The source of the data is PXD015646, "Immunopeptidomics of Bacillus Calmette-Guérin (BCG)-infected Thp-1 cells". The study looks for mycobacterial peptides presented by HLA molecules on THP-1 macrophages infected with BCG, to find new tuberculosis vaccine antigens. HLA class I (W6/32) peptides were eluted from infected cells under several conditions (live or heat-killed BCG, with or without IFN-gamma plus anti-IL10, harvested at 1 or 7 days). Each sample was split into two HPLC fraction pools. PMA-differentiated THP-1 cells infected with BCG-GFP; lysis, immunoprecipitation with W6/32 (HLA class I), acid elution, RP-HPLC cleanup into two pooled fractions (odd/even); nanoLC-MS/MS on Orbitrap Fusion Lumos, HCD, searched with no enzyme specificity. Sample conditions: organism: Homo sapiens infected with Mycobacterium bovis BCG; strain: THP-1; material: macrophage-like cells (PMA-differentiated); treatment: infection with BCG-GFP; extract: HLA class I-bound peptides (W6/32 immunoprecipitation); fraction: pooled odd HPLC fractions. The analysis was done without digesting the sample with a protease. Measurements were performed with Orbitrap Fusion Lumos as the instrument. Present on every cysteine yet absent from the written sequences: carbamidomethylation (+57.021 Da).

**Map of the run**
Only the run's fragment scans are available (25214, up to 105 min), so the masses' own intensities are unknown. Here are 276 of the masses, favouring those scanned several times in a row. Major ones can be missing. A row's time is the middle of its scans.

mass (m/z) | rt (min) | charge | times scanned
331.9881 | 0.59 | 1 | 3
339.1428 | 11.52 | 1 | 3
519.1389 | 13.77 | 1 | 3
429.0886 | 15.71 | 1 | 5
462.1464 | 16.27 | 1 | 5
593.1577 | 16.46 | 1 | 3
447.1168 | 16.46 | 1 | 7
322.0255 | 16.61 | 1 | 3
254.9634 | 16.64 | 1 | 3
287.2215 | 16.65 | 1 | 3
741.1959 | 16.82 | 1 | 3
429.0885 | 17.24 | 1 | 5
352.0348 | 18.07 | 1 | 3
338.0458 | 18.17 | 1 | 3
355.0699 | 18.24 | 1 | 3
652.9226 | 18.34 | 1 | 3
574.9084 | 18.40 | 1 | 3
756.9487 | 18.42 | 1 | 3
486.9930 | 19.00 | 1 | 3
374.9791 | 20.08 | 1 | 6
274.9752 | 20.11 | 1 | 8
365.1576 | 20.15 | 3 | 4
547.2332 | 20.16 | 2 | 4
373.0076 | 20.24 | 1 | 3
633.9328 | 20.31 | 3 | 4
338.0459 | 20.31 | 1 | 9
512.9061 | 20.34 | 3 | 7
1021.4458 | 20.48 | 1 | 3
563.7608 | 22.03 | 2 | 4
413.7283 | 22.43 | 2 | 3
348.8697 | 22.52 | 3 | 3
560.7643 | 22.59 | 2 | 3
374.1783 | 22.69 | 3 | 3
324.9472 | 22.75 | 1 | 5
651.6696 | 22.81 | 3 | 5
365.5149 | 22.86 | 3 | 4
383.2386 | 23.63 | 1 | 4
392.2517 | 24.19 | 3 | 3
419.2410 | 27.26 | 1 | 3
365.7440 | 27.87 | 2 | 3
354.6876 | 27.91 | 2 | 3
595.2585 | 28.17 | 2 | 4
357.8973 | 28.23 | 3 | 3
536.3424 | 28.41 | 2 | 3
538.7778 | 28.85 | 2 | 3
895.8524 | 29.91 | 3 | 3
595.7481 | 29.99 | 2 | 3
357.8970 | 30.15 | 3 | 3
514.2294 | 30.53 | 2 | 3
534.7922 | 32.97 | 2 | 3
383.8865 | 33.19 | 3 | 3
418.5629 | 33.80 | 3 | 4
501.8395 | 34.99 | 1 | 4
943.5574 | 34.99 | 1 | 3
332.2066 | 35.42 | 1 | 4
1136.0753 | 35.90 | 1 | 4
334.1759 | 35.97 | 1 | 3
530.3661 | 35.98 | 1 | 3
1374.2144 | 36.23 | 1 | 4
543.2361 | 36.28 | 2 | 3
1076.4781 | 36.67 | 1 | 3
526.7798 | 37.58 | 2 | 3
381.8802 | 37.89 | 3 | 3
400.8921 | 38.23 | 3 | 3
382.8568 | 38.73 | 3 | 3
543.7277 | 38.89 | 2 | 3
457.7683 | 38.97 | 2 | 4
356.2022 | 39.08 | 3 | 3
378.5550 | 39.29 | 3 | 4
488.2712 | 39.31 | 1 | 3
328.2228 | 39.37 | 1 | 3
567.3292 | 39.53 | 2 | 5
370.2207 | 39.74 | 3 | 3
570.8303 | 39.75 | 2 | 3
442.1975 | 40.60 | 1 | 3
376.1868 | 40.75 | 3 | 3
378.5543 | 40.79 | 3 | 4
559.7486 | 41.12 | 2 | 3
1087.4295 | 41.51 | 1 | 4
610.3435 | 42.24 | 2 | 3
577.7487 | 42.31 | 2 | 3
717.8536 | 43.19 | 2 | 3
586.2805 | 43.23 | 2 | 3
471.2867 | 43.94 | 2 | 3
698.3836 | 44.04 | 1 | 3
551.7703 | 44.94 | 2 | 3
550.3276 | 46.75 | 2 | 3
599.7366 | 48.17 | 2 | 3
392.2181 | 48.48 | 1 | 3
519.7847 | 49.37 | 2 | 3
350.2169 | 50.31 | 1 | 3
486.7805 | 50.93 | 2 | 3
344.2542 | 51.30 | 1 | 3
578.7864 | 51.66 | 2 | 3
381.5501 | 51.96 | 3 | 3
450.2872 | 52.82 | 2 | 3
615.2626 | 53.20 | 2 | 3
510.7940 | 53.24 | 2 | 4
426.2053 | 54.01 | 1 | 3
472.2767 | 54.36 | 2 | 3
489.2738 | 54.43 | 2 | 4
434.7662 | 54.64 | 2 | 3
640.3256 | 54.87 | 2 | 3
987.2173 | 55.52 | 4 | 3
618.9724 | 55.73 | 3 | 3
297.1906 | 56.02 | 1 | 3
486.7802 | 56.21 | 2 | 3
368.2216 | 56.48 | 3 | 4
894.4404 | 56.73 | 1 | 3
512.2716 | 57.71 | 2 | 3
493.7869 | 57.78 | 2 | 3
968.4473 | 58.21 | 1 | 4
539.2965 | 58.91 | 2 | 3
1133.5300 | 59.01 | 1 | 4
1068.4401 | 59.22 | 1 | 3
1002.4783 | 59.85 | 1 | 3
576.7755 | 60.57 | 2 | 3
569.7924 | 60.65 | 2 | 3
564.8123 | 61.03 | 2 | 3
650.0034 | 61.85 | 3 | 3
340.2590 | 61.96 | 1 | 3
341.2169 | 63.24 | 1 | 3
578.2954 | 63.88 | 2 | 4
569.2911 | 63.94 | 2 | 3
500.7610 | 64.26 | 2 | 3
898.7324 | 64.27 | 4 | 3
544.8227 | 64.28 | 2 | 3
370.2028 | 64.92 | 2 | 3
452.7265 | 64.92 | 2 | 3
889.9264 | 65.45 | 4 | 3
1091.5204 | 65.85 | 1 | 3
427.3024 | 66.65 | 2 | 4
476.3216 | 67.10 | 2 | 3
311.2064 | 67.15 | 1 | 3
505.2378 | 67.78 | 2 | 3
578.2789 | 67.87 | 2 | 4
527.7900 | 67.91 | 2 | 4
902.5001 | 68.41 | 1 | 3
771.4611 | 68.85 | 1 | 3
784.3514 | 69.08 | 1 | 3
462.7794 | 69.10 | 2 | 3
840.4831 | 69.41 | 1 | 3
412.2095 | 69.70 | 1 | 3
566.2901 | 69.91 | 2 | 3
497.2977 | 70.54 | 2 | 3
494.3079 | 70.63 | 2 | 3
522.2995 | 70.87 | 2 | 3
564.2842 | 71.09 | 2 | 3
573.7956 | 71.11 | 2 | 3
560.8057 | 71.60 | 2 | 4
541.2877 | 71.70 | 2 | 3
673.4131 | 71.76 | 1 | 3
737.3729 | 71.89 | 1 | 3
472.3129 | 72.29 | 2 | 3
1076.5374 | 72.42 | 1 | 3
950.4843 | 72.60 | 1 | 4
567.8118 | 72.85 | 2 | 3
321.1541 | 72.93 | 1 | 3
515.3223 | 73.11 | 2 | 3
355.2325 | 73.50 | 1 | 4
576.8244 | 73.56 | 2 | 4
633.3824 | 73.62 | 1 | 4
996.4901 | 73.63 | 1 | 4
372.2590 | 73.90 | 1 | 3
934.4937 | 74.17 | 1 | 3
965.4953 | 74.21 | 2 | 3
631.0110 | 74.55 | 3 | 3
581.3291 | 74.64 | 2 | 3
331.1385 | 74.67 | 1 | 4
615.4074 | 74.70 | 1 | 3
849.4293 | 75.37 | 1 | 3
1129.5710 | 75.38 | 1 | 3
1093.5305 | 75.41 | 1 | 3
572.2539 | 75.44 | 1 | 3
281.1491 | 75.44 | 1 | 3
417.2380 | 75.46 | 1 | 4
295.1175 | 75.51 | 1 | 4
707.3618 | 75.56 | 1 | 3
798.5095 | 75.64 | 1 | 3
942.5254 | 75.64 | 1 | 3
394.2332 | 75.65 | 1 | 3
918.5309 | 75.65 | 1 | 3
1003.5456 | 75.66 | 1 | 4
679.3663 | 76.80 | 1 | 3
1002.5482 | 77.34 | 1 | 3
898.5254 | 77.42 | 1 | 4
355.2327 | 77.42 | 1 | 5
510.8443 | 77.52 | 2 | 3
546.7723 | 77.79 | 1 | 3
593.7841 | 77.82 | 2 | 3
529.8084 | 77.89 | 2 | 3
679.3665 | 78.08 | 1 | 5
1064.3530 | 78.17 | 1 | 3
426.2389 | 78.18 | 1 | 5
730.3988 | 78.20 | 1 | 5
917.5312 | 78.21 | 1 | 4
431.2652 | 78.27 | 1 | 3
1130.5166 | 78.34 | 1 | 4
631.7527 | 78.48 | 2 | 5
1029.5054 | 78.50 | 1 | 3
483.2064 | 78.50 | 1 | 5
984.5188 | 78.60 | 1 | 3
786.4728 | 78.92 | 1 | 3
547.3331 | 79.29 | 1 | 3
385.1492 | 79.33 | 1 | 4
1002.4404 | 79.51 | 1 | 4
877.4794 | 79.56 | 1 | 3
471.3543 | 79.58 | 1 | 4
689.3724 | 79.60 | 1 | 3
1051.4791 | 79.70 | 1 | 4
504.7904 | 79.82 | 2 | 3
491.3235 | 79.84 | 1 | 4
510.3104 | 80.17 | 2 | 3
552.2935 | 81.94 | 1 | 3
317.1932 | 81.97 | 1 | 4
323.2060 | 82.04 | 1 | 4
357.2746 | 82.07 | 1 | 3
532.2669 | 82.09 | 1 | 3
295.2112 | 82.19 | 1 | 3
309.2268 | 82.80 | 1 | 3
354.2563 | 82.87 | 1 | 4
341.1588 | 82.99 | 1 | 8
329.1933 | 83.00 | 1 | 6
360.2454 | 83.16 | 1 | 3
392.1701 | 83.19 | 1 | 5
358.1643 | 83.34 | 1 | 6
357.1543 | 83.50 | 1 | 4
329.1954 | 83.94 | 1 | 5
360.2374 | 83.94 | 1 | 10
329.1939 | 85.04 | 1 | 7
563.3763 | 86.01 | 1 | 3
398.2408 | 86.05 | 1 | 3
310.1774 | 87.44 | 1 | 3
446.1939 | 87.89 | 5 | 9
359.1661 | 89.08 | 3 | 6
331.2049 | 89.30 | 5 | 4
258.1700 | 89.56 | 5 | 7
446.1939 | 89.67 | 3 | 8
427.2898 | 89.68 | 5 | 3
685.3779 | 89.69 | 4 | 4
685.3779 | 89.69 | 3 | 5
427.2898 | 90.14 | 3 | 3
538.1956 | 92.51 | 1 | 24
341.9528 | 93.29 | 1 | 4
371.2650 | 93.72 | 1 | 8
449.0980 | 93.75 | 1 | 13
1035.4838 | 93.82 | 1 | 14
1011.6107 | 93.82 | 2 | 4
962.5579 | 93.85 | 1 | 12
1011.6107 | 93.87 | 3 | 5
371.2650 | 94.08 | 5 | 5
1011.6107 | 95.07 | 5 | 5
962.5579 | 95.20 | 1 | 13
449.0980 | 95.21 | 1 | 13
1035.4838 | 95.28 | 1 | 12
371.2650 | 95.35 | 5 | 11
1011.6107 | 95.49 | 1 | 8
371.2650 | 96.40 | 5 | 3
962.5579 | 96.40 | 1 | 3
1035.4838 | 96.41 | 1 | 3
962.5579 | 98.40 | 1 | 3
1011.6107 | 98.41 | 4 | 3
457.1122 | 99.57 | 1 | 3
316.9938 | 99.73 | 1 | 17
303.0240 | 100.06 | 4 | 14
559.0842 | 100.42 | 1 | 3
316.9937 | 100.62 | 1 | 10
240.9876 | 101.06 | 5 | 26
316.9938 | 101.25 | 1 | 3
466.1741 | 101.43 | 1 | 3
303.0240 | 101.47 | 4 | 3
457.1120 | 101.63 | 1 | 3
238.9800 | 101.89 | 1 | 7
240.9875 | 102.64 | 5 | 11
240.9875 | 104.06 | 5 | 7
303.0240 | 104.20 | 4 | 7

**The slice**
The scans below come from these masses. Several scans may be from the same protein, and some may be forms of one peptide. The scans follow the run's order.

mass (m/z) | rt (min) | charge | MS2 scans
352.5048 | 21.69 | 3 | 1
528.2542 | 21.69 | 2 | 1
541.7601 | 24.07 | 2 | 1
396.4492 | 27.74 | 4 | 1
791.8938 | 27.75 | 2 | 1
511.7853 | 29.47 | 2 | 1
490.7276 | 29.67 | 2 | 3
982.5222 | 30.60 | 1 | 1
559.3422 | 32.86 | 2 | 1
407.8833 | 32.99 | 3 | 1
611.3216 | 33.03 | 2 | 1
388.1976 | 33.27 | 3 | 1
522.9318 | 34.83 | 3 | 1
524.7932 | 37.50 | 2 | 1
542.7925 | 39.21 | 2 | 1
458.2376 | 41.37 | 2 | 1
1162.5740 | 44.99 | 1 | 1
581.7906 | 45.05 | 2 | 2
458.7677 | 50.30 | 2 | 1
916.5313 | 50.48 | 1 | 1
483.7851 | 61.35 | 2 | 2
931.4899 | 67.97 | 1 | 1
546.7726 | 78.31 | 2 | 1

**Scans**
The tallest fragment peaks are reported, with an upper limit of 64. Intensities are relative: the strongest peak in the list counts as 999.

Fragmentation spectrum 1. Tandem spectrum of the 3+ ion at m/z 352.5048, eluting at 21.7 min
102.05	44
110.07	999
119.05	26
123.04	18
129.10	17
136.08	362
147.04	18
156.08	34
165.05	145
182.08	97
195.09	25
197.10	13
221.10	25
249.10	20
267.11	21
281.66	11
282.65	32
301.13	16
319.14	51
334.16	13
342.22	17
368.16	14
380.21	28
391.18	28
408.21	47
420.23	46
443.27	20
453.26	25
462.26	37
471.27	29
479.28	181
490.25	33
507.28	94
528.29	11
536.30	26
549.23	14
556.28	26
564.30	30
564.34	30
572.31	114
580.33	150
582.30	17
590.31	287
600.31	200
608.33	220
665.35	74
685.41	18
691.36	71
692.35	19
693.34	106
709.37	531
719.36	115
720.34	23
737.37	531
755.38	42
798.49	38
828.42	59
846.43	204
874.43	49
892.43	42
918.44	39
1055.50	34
Best hit: HGRGVTEHY, almost certain, 99%
Source protein: Serine palmitoyltransferase 1 (SPTLC1, O15269, Homo sapiens)
Ion assignments: y1 = 182.08; y2 = 319.14; y4 = 549.23; y8 = 918.44; b2 = 195.09; b4 = 408.21; b5 = 507.28; b6 = 608.33; b7 = 737.37; b8 = 874.43; y2-H2O = 301.13; b3-NH3 = 334.16; b4-NH3 = 391.18; b5-NH3 = 490.25; b6-H2O = 590.31; b7-H2O = 719.36; b7-NH3 = 720.34; a4 = 380.21; a5 = 479.28; a6 = 580.33; a7 = 709.37; a8 = 846.43; precursor = 1055.50; int. EH-H2O = 249.10; int. EH = 267.11; int. TEH = 368.16; Imm-E = 102.05; Imm-H = 110.07; Imm-Y = 136.08

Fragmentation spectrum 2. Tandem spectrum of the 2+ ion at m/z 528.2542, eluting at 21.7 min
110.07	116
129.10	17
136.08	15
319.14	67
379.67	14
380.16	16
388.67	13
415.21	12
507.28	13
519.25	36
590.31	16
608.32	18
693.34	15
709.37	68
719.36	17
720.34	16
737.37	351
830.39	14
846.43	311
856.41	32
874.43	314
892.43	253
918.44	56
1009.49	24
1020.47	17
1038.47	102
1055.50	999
Same neutral mass as scan 1, at another charge and at about the same time. The peaks in common include scan 1's b5, b6, b7, b8, y2 and y8.
Best hit: HGRGVTEHY, almost certain, 99%
Source protein: Serine palmitoyltransferase 1 (SPTLC1, O15269, Homo sapiens)
Ion assignments: y2 = 319.14; y8 = 918.44; b5 = 507.28; b6 = 608.32; b7 = 737.37; b8 = 874.43; b6-H2O = 590.31; b7-H2O = 719.36; b7-NH3 = 720.34; b8-H2O = 856.41; a7 = 709.37; a8 = 846.43; precursor-H2O(2+) = 519.25; precursor = 1055.50; Imm-H = 110.07; Imm-Y = 136.08

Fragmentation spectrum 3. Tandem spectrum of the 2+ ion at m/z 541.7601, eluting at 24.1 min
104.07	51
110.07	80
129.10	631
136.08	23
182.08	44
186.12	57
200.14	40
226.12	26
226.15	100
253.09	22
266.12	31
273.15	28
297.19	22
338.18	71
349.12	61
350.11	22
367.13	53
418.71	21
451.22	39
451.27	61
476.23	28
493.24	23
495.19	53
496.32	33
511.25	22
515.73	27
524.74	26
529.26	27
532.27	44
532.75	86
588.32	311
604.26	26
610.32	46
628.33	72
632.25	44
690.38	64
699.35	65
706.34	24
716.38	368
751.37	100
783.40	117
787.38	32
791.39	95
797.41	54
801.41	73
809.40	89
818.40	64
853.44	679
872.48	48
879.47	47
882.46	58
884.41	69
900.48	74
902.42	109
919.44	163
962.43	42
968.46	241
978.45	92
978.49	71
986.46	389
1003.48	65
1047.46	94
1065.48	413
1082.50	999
Best hit: NDHQHIRY, almost certain, 99%
Source protein: Galactose-1-phosphate uridylyltransferase (GALT, P07902, Homo sapiens)
Ion assignments: y1 = 182.08; y2 = 338.18; y3 = 451.27; y4 = 588.32; y5 = 716.38; y6 = 853.44; b3 = 367.13; b4 = 495.19; b5 = 632.25; b7(2+) = 451.22; y5-NH3 = 699.35; y6-NH3(2+) = 418.71; y7-NH3(2+) = 476.23; b3-H2O = 349.12; b3-NH3 = 350.11; b7-NH3 = 884.41; a5 = 604.26; precursor = 1082.50; Imm-H = 110.07; Imm-Y = 136.08

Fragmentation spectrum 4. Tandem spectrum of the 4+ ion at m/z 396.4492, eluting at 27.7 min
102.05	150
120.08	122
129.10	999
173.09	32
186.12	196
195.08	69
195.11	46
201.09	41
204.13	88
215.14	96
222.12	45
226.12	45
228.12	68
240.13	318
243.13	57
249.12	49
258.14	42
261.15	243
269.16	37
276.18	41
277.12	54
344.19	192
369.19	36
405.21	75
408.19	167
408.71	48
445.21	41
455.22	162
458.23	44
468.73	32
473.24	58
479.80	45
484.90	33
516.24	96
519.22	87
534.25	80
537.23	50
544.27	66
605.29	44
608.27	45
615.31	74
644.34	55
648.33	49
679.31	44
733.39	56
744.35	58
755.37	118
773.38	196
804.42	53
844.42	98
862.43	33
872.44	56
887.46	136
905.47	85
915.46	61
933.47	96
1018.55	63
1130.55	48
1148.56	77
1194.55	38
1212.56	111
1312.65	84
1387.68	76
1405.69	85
Best hit: IEKFEKEAAEM(+15.99)GKG, almost certain, 99%
Source protein: Elongation factor 1-alpha 1 (EEF1A1, P68104, Homo sapiens) (or a close relative)
Ion assignments: y2 = 204.13; y3 = 261.15; y4 = 408.19; y5 = 537.23; y6 = 608.27; y7 = 679.31; y9(2+) = 468.73; y11 = 1212.56; b2 = 243.13; y2-H2O = 186.12; y4-CH4SO = 344.19; y5-CH4SO = 473.24; y5-H2O = 519.22; y6-CH4SO = 544.27; y7-CH4SO = 615.31; y8-CH4SO = 744.35; y9-CH4SO = 872.44; y11-CH4SO = 1148.56; y11-H2O = 1194.55; y13-CH4SO = 1405.69; b7-NH3 = 887.46; a2 = 215.14; int. EKF = 405.21; int. EKFE = 534.25; Imm-E = 102.05; Imm-F = 120.08

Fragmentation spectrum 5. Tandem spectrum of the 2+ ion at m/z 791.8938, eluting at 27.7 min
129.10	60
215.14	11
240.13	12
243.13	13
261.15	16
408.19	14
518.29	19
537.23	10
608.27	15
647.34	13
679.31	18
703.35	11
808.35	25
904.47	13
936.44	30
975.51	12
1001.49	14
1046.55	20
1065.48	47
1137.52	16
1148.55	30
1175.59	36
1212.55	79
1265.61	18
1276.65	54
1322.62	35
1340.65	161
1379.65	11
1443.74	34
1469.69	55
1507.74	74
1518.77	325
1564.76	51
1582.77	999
Same neutral mass as scan 4, in a different charge state and at about the same time. Recurring here: that scan's b2, y3, y4, y5, y6, y7 and y11.
Best hit: IEKFEKEAAEM(+15.99)GKG, almost certain, 99%
Source protein: Elongation factor 1-alpha 1 (EEF1A1, P68104, Homo sapiens) (or a close relative)
Ion assignments: y3 = 261.15; y4 = 408.19; y5 = 537.23; y6 = 608.27; y7 = 679.31; y8 = 808.35; y9 = 936.44; y10 = 1065.48; y11 = 1212.55; y12 = 1340.65; y13 = 1469.69; b2 = 243.13; b4 = 518.29; b5 = 647.34; b7 = 904.47; b8 = 975.51; b9 = 1046.55; b10 = 1175.59; b11 = 1322.62; b12 = 1379.65; b13 = 1507.74; y10-CH4SO = 1001.49; y11-CH4SO = 1148.55; y12-CH4SO = 1276.65; b13-CH4SO = 1443.74; a2 = 215.14; precursor = 1582.77

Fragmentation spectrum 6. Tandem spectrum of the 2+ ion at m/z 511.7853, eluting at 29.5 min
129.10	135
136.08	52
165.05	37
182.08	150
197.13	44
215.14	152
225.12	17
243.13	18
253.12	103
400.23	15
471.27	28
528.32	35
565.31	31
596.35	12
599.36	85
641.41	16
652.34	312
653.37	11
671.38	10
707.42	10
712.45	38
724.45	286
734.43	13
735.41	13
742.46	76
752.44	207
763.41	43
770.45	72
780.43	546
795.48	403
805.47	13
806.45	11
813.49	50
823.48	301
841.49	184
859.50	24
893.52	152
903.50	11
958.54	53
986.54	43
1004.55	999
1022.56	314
Best hit: ELKSRGVAY, almost certain, 99%
Source protein: Transcription elongation factor SPT4 (SUPT4H1, P63272, Homo sapiens)
Ion assignments: y1 = 182.08; y2 = 253.12; y5 = 565.31; y6 = 652.34; y7 = 780.43; y8 = 893.52; b2 = 243.13; b6 = 671.38; b7 = 770.45; b8 = 841.49; y7-NH3 = 763.41; b2-H2O = 225.12; b5-H2O = 596.35; b6-H2O = 653.37; b7-H2O = 752.44; b8-H2O = 823.48; a2 = 215.14; a7 = 742.46; a8 = 813.49; precursor = 1022.56; int. SRGV = 400.23; Imm-Y = 136.08

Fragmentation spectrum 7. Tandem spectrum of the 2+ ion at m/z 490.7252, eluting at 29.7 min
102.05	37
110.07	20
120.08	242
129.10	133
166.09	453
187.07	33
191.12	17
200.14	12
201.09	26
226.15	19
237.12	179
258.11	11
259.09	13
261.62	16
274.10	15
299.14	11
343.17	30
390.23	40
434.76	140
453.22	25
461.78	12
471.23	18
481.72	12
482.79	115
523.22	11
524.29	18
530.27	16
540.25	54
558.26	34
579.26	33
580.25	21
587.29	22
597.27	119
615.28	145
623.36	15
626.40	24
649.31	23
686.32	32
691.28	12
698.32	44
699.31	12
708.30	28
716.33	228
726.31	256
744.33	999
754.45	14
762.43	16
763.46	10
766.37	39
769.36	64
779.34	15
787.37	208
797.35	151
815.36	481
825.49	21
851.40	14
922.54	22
Best hit: EGRQSGEAF, almost certain, 99%
Source protein: Heterogeneous nuclear ribonucleoprotein F (HNRNPF, P52597, Homo sapiens)
Ion assignments: y1 = 166.09; y2 = 237.12; y8 = 851.40; b2 = 187.07; b3 = 343.17; b4 = 471.23; b5 = 558.26; b6 = 615.28; b7 = 744.33; b8 = 815.36; b4-H2O = 453.22; b5-H2O = 540.25; b6-H2O = 597.27; b6-H2O(2+) = 299.14; b7-H2O = 726.31; b8-H2O = 797.35; a1 = 102.05; a5 = 530.27; a6 = 587.29; a7 = 716.33; a8 = 787.37; precursor-H2O(2+) = 481.72; int. EA = 201.09; int. GEA = 258.11; int. SGE = 274.10; Imm-F = 120.08

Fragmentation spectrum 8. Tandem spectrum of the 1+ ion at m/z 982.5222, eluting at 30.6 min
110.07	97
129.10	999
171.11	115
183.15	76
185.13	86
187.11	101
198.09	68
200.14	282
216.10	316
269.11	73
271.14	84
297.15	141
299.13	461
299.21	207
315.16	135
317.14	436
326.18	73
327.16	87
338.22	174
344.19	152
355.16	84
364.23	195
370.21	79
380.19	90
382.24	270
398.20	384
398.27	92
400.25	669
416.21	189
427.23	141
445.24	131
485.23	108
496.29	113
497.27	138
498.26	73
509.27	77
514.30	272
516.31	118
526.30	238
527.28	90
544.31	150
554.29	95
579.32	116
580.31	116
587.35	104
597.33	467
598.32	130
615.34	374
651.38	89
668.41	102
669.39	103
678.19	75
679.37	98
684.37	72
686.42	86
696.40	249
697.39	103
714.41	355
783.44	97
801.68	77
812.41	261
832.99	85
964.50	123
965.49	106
Best hit: VAKTNTVSY, almost certain, 99%
Source protein: C-myc promoter-binding protein (DENND4A, Q7Z401, Homo sapiens)
Ion assignments: y2 = 269.11; y7 = 812.41; b2 = 171.11; b3 = 299.21; b4 = 400.25; b5 = 514.30; b6 = 615.34; b7 = 714.41; b4-H2O = 382.24; b5-H2O = 496.29; b5-NH3 = 497.27; b6-H2O = 597.33; b6-NH3 = 598.32; b7-H2O = 696.40; b7-NH3 = 697.39; b8-H2O = 783.44; a6 = 587.35; a7 = 686.42; precursor-H2O = 964.50; precursor-NH3 = 965.49; int. NTV-H2O = 297.15; int. TNT-H2O = 299.13; int. NTV = 315.16; int. TNT = 317.14; int. KTN-H2O = 326.18; int. KTN = 344.19; int. TNTV = 416.21; int. KTNT = 445.24

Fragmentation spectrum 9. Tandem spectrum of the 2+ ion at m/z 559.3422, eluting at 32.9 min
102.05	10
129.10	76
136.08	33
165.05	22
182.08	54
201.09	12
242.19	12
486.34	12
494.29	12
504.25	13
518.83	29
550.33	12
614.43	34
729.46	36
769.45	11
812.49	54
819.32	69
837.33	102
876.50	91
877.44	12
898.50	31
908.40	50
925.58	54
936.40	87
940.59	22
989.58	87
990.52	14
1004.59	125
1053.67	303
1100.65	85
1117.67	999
Best hit: KLM(+15.99)DKVVRL, highly likely, 90%
Source protein: E3 ubiquitin-protein ligase CBL (CBL, P22681, Homo sapiens) (or a close relative)
Ion assignments: y4 = 486.34; y5 = 614.43; y6 = 729.46; y7 = 876.50; y8 = 989.58; b2 = 242.19; b4 = 504.25; y7-CH4SO = 812.49; y8-CH4SO = 925.58; precursor-H2O(2+) = 550.33; precursor = 1117.67

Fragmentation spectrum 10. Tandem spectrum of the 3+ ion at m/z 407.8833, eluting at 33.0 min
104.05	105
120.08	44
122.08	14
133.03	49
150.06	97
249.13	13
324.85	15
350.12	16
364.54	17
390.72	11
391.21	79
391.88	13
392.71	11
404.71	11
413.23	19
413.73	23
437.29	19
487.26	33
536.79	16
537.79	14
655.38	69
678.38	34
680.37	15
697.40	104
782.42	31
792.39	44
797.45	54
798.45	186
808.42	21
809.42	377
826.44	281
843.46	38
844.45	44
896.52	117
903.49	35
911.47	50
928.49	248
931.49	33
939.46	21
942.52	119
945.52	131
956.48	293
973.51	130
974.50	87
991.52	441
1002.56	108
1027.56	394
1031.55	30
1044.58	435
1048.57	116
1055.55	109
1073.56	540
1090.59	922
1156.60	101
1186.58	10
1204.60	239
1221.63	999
Best hit: MPRRREFVM, almost certain, 99%
Source protein: Double-stranded RNA-binding protein Staufen homolog 2 (STAU2, Q9NUL3, Homo sapiens)
Ion assignments: y1 = 150.06; y2 = 249.13; y8 = 1090.59; b5 = 697.40; b6 = 826.44; b6(2+) = 413.73; b7 = 973.51; b7(2+) = 487.26; b8(2+) = 536.79; y8-NH3 = 1073.56; b5-NH3 = 680.37; b6-NH3 = 809.42; b7-NH3 = 956.48; b8-NH3 = 1055.55; a6 = 798.45; a7 = 945.52; precursor = 1221.63; Imm-M = 104.05; Imm-F = 120.08

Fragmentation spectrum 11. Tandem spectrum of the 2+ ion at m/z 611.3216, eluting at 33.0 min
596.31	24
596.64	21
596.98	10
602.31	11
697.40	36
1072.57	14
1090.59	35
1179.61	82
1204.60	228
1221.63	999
Best hit: MPRRREFVM, highly likely, 90%
Source protein: Double-stranded RNA-binding protein Staufen homolog 2 (STAU2, Q9NUL3, Homo sapiens)
Ion assignments: y8 = 1090.59; b5 = 697.40; b8 = 1072.57; precursor-H2O(2+) = 602.31; precursor = 1221.63

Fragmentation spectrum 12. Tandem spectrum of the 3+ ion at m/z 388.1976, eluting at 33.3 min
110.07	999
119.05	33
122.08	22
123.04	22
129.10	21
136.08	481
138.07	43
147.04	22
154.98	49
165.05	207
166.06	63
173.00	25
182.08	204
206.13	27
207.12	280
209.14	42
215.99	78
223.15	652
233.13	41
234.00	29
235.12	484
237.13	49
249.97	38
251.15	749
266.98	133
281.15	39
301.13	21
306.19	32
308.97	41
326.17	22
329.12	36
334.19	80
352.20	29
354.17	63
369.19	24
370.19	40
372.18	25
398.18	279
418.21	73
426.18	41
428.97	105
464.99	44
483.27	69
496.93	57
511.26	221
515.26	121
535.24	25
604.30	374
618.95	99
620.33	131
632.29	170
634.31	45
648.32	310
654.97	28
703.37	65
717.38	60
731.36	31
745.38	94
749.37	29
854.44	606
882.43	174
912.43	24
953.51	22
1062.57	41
Best hit: HLPYHPHVY, almost certain, 98%
Source protein: Cyclin-K (CCNK, O75909, Homo sapiens)
Ion assignments: y1 = 182.08; y2 = 281.15; y3 = 418.21; y4 = 515.26; y7 = 912.43; b2 = 251.15; b4 = 511.26; b5 = 648.32; b6 = 745.38; b7 = 882.43; a2 = 223.15; a4 = 483.27; a5 = 620.33; a6 = 717.38; a7 = 854.44; int. HP-CO = 207.12; int. HV-CO = 209.14; int. HP = 235.12; int. HV = 237.13; int. YH = 301.13; int. PHV = 334.19; int. HPH = 372.18; int. PYH = 398.18; int. YHPH = 535.24; int. PYHPH = 632.29; int. PYHPHV = 731.36; Imm-H = 110.07; Imm-Y = 136.08

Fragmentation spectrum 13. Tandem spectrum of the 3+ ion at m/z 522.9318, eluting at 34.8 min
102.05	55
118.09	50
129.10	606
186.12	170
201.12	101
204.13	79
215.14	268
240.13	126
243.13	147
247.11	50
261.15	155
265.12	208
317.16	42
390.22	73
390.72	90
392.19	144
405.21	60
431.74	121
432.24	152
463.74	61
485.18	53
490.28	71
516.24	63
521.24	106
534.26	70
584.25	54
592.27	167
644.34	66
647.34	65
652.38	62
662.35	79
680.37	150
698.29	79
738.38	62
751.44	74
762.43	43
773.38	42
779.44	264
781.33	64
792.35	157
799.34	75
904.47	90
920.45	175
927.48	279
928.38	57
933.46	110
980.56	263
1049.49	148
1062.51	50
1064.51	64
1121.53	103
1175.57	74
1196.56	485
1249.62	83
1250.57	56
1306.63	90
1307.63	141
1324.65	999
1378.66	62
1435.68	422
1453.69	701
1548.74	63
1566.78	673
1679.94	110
Against scan 4, the neutral mass is about 15.99 Da lighter. The peaks in common include that scan's b2, y2 and y3. Moved by the same mass: that scan's y4 to 392.19, y5 to 521.24, y6 to 592.27, y11 to 1196.56.
Best hit: IEKFEKEAAEMGKG, almost certain, 99%
Source protein: Elongation factor 1-alpha 1 (EEF1A1, P68104, Homo sapiens) (or a close relative)
Ion assignments: y2 = 204.13; y3 = 261.15; y4 = 392.19; y5 = 521.24; y6 = 592.27; y8 = 792.35; y9 = 920.45; y10 = 1049.49; y11 = 1196.56; y12 = 1324.65; y13 = 1453.69; b2 = 243.13; b5 = 647.34; b7 = 904.47; b11 = 1306.63; y2-H2O = 186.12; y10-H2O(2+) = 516.24; y12-NH3 = 1307.63; y13-H2O = 1435.68; a2 = 215.14; precursor = 1566.78; int. MGK = 317.16; int. EKF = 405.21; int. EKFE = 534.26; Imm-E = 102.05

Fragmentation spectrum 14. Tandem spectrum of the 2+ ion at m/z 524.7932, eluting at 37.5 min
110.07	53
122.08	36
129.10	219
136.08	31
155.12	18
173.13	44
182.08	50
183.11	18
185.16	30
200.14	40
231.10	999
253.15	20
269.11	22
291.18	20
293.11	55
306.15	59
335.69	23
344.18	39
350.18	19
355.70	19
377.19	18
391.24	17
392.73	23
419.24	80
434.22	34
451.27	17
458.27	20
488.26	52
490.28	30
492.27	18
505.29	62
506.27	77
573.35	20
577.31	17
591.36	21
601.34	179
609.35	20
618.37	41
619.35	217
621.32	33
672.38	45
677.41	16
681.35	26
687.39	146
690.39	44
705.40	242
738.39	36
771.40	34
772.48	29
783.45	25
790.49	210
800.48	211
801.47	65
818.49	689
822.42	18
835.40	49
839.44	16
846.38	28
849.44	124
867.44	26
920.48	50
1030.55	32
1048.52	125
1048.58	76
Best hit: KAPAHLSLPD, almost certain, 99%
Source protein: Progranulin (GRN, P28799, Homo sapiens)
Ion assignments: y2 = 231.10; y3 = 344.18; y6 = 681.35; y8 = 849.44; y9 = 920.48; b2 = 200.14; b5 = 505.29; b5(2+) = 253.15; b6 = 618.37; b7 = 705.40; b8 = 818.49; b9(2+) = 458.27; b2-NH3 = 183.11; b5-NH3 = 488.26; b6-NH3 = 601.34; b7-H2O = 687.39; b8-H2O = 800.48; a7 = 677.41; a8 = 790.49; precursor = 1048.58; int. PAH = 306.15; int. APAH = 377.19; int. PAHL = 419.24; int. HLSL = 451.27; int. PAHLS = 506.27; int. PAHLSL = 619.35; Imm-H = 110.07

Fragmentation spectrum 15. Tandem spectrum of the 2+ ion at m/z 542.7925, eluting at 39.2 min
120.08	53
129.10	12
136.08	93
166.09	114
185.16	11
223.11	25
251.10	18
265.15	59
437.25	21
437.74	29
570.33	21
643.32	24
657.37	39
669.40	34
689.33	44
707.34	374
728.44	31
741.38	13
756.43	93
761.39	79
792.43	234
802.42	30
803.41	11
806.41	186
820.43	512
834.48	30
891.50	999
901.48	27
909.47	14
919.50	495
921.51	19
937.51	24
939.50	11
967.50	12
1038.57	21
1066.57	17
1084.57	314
Best hit: YSKRGDIVF, almost certain, 99%
Source protein: Serine palmitoyltransferase 1 (SPTLC1, O15269, Homo sapiens)
Ion assignments: y1 = 166.09; y2 = 265.15; y7 = 834.48; y8 = 921.51; b2 = 251.10; b6 = 707.34; b7 = 820.43; b8 = 919.50; b6-H2O = 689.33; b7-H2O = 802.42; b7-NH3 = 803.41; b8-H2O = 901.48; a2 = 223.11; a7 = 792.43; a8 = 891.50; precursor = 1084.57; Imm-F = 120.08; Imm-Y = 136.08

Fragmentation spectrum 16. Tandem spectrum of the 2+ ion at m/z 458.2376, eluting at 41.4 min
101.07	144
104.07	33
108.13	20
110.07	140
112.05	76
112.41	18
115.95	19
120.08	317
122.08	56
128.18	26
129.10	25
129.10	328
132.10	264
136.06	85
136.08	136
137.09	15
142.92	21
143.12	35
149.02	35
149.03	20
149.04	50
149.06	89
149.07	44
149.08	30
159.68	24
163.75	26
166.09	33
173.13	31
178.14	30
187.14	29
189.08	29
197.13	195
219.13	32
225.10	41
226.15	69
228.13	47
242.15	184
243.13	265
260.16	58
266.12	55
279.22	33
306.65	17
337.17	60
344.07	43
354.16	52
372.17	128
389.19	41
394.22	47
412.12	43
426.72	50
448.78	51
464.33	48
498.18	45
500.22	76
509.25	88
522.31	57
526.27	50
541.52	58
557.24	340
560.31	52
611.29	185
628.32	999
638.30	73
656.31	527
Best hit: not identified

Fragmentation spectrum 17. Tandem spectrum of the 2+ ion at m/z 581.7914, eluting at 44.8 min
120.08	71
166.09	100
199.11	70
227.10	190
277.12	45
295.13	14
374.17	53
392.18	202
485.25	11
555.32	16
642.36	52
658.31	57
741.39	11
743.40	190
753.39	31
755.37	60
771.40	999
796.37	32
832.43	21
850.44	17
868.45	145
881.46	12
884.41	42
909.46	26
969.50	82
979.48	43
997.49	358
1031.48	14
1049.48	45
Best hit: LPRTSSEPEF, almost certain, 99%
Source protein: PML-RARA-regulated adapter molecule 1 (PRAM1, Q96QH2, Homo sapiens)
Ion assignments: y1 = 166.09; y2 = 295.13; y3 = 392.18; y9 = 1049.48; b5 = 555.32; b6 = 642.36; b7 = 771.40; b8 = 868.45; b9 = 997.49; y2-H2O = 277.12; y3-H2O = 374.17; y9-H2O = 1031.48; b7-H2O = 753.39; b8-H2O = 850.44; b9-H2O = 979.48; a7 = 743.40; a9 = 969.50; int. EP-CO = 199.11; int. EP = 227.10; int. PRTSSE = 658.31; Imm-F = 120.08

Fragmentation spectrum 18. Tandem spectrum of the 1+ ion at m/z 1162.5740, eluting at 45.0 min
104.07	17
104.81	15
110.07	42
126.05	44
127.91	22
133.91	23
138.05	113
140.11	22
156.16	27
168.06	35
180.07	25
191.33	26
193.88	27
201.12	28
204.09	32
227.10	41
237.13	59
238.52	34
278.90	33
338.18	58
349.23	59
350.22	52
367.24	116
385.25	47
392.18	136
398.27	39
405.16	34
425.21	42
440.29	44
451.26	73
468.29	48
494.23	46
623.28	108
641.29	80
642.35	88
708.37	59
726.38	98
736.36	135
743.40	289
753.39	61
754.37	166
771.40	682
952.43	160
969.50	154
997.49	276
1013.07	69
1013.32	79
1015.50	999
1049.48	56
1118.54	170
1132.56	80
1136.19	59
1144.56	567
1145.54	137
Same neutral mass as scan 17, at another charge and at about the same time. The peaks in common include that scan's b6, b7, b9, y3 and y9.
Best hit: LPRTSSEPEF, almost certain, 99%
Source protein: PML-RARA-regulated adapter molecule 1 (PRAM1, Q96QH2, Homo sapiens)
Ion assignments: y3 = 392.18; y8 = 952.43; y9 = 1049.48; b3 = 367.24; b4 = 468.29; b6 = 642.35; b7 = 771.40; b9 = 997.49; b7-H2O = 753.39; b7-NH3 = 754.37; a4 = 440.29; a7 = 743.40; a9 = 969.50; precursor-H2O = 1144.56; precursor-NH3 = 1145.54; int. EP = 227.10; int. TSSE = 405.16

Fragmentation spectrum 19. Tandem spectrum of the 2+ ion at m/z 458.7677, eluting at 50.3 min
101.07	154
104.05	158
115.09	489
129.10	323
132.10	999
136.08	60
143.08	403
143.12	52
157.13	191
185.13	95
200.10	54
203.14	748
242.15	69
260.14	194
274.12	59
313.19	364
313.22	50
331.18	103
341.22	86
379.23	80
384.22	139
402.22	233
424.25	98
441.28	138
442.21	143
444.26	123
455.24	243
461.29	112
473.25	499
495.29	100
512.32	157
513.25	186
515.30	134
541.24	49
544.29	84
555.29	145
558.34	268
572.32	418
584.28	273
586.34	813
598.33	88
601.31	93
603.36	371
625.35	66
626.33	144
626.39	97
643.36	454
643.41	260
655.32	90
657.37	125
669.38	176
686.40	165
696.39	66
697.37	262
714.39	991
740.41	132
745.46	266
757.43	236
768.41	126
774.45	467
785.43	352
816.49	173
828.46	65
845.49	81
Best hit: AAMKALQAL, almost certain, 99%
Source protein: Double-stranded RNA-binding protein Staufen homolog 2 (STAU2, Q9NUL3, Homo sapiens)
Ion assignments: y1 = 132.10; y2 = 203.14; y6 = 643.41; y7 = 774.45; y8 = 845.49; b2 = 143.08; b3 = 274.12; b4 = 402.22; b5 = 473.25; b6 = 586.34; b7 = 714.39; b8 = 785.43; y2-H2O = 185.13; y3-H2O = 313.19; y6-NH3 = 626.39; y7-NH3 = 757.43; y8-NH3 = 828.46; b5-H2O = 455.24; b7-H2O = 696.39; b7-NH3 = 697.37; b8-NH3 = 768.41; a2 = 115.09; a6 = 558.34; a7 = 686.40; int. QA = 200.10; int. LQ = 242.15; int. MK = 260.14; int. AMK = 331.18; int. ALQA = 384.22; int. KALQ = 441.28; int. MKAL = 444.26; Imm-Q = 101.07; Imm-M = 104.05

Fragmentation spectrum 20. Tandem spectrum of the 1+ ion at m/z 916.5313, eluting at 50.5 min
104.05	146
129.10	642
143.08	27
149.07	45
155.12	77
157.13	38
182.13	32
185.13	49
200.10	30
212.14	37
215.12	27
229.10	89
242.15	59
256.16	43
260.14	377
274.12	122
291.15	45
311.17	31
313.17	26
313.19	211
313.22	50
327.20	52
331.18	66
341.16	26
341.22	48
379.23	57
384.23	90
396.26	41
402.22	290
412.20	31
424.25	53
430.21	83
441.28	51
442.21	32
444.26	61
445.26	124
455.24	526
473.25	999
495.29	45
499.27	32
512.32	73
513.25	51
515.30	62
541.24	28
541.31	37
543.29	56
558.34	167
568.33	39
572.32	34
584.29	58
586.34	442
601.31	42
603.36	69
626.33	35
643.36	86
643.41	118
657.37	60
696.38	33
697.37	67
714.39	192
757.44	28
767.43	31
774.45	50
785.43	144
The same neutral mass as scan 19, at another charge and at about the same time. Recurring here: that scan's b3, b4, b5, b6, b7, b8, y6 and y7.
Best hit: AAMKALQAL, almost certain, 99%
Source protein: Double-stranded RNA-binding protein Staufen homolog 2 (STAU2, Q9NUL3, Homo sapiens)
Ion assignments: y6 = 643.41; y7 = 774.45; b2 = 143.08; b3 = 274.12; b4 = 402.22; b5 = 473.25; b6 = 586.34; b7 = 714.39; b8 = 785.43; y2-H2O = 185.13; y3-H2O = 313.19; b5-H2O = 455.24; b6-H2O = 568.33; b7-H2O = 696.38; b7-NH3 = 697.37; b8-H2O = 767.43; a5 = 445.26; a6 = 558.34; a8 = 757.44; int. QA = 200.10; int. LQ = 242.15; int. MK = 260.14; int. KAL = 313.22; int. AMK = 331.18; int. KALQ = 441.28; int. MKAL = 444.26; Imm-M = 104.05

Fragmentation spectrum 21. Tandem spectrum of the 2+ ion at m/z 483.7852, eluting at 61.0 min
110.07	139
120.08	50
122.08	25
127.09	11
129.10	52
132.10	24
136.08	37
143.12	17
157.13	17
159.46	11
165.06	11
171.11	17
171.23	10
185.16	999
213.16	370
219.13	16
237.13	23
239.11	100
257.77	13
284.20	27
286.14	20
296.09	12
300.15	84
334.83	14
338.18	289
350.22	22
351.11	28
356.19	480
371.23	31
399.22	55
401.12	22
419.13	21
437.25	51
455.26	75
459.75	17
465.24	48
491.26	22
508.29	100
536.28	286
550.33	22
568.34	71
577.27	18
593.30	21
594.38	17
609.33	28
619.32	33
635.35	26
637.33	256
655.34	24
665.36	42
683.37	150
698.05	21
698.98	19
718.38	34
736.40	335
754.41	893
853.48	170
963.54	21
Best hit: LVADLVHTV, almost certain, 99%
Source protein: Folliculin-interacting protein 2 (FNIP2, Q9P278, Homo sapiens)
Ion assignments: y2 = 219.13; y3 = 356.19; y4 = 455.26; y5 = 568.34; y6 = 683.37; y7 = 754.41; y8 = 853.48; b2 = 213.16; b3 = 284.20; b4 = 399.22; y3-H2O = 338.18; y4-H2O = 437.25; y5-H2O = 550.33; y6-H2O = 665.36; y7-H2O = 736.40; a2 = 185.16; a4 = 371.23; int. VA-CO = 143.12; int. VA = 171.11; int. VH = 237.13; int. HT = 239.11; int. VAD = 286.14; int. ADL = 300.15; int. LVH = 350.22; int. DLVH = 465.24; Imm-H = 110.07

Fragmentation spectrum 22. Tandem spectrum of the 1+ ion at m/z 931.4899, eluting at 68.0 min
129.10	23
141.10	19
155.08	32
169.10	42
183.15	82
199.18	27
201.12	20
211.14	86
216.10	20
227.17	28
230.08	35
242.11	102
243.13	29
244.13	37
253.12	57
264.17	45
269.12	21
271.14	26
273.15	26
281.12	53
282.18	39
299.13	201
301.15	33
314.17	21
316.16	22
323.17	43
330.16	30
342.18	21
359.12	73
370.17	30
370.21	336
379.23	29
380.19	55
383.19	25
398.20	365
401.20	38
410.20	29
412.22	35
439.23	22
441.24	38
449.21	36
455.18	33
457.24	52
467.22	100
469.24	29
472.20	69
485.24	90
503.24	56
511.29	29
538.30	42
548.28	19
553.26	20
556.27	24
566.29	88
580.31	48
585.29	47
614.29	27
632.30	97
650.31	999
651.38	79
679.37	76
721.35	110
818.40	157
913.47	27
Best hit: IPAPGSGVSF, almost certain, 99%
Source protein: Serine/threonine-protein kinase D2 (PRKD2, Q9BZL6, Homo sapiens)
Ion assignments: y2 = 253.12; y6 = 553.26; y7 = 650.31; y8 = 721.35; y9 = 818.40; b2 = 211.14; b3 = 282.18; b4 = 379.23; b7 = 580.31; b8 = 679.37; y7-H2O = 632.30; a2 = 183.15; a8 = 651.38; precursor-H2O = 913.47; int. PGS = 242.11; int. SGV = 244.13; int. PGSG = 299.13; int. GSGV = 301.15; int. PAPG = 323.17; int. PGSGV = 398.20; int. PAPGS = 410.20; int. PAPGSG = 467.22; int. PGSGVS = 485.24

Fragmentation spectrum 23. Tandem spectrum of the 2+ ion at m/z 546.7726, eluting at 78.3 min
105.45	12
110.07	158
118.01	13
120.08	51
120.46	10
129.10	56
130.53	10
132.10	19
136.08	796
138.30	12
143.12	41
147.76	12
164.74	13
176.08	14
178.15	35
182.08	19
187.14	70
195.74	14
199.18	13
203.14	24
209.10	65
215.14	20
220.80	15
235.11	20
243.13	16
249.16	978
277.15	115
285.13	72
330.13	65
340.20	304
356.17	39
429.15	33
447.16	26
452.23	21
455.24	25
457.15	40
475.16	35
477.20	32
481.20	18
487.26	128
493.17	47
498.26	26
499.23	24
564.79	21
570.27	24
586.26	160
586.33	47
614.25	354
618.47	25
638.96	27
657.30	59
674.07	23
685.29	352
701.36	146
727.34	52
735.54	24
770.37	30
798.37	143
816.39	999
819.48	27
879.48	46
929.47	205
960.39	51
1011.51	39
Best hit: YIDDVFHAL, almost certain, 99%
Source protein: GTP-binding protein Rit1 (RIT1, Q92963, Homo sapiens)
Ion assignments: y1 = 132.10; y2 = 203.14; y3 = 340.20; y4 = 487.26; y5 = 586.33; y6 = 701.36; y7 = 816.39; y8 = 929.47; b2 = 277.15; y7-H2O = 798.37; a2 = 249.16; int. HA = 209.10; int. FH = 285.13; int. DDV = 330.13; int. FHA = 356.17; int. VFHA = 455.24; int. DDVF = 477.20; int. DVFH = 499.23; Imm-H = 110.07; Imm-F = 120.08; Imm-Y = 136.08

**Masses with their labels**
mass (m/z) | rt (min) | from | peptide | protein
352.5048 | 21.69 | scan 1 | HGRGVTEHY | SPTLC1
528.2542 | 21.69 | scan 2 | HGRGVTEHY | SPTLC1
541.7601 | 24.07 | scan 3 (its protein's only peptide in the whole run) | NDHQHIRY | GALT (rests on one peptide)
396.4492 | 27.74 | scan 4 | IEKFEKEAAEM(+15.99)GKG | EEF1A1 (or a close relative)
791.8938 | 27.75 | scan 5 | IEKFEKEAAEM(+15.99)GKG | EEF1A1 (or a close relative)
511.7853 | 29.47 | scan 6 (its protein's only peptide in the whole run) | ELKSRGVAY | SUPT4H1 (rests on one peptide)
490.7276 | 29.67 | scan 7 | EGRQSGEAF | HNRNPF
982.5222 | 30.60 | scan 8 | VAKTNTVSY | DENND4A
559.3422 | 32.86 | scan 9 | KLM(+15.99)DKVVRL | CBL (or a close relative)
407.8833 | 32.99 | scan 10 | MPRRREFVM | STAU2
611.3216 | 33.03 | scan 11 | MPRRREFVM | STAU2
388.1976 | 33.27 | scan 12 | HLPYHPHVY | CCNK
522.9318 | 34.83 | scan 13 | IEKFEKEAAEMGKG | EEF1A1 (or a close relative)
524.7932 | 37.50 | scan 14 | KAPAHLSLPD | GRN
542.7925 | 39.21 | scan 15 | YSKRGDIVF | SPTLC1
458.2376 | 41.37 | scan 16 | no label | -
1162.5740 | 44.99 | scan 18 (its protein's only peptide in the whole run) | LPRTSSEPEF | PRAM1 (rests on one peptide)
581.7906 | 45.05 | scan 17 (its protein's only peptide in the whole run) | LPRTSSEPEF | PRAM1 (rests on one peptide)
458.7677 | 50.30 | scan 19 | AAMKALQAL | STAU2
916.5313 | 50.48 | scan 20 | AAMKALQAL | STAU2
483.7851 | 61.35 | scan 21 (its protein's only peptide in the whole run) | LVADLVHTV | FNIP2 (rests on one peptide)
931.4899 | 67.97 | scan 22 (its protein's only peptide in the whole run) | IPAPGSGVSF | PRKD2 (rests on one peptide)
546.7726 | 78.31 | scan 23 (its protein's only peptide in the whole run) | YIDDVFHAL | RIT1 (rests on one peptide)

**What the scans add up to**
- Scans 1, 2 and 15: 2 peptides of Serine palmitoyltransferase 1 (SPTLC1, O15269, Homo sapiens). These scans cover residues 178-186 and 285-293 of its 473 residues.
- Scans 10, 11, 19 and 20: 2 peptides of Double-stranded RNA-binding protein Staufen homolog 2 (STAU2, Q9NUL3, Homo sapiens). These scans cover residues 171-179 and 334-342 of its 570 residues.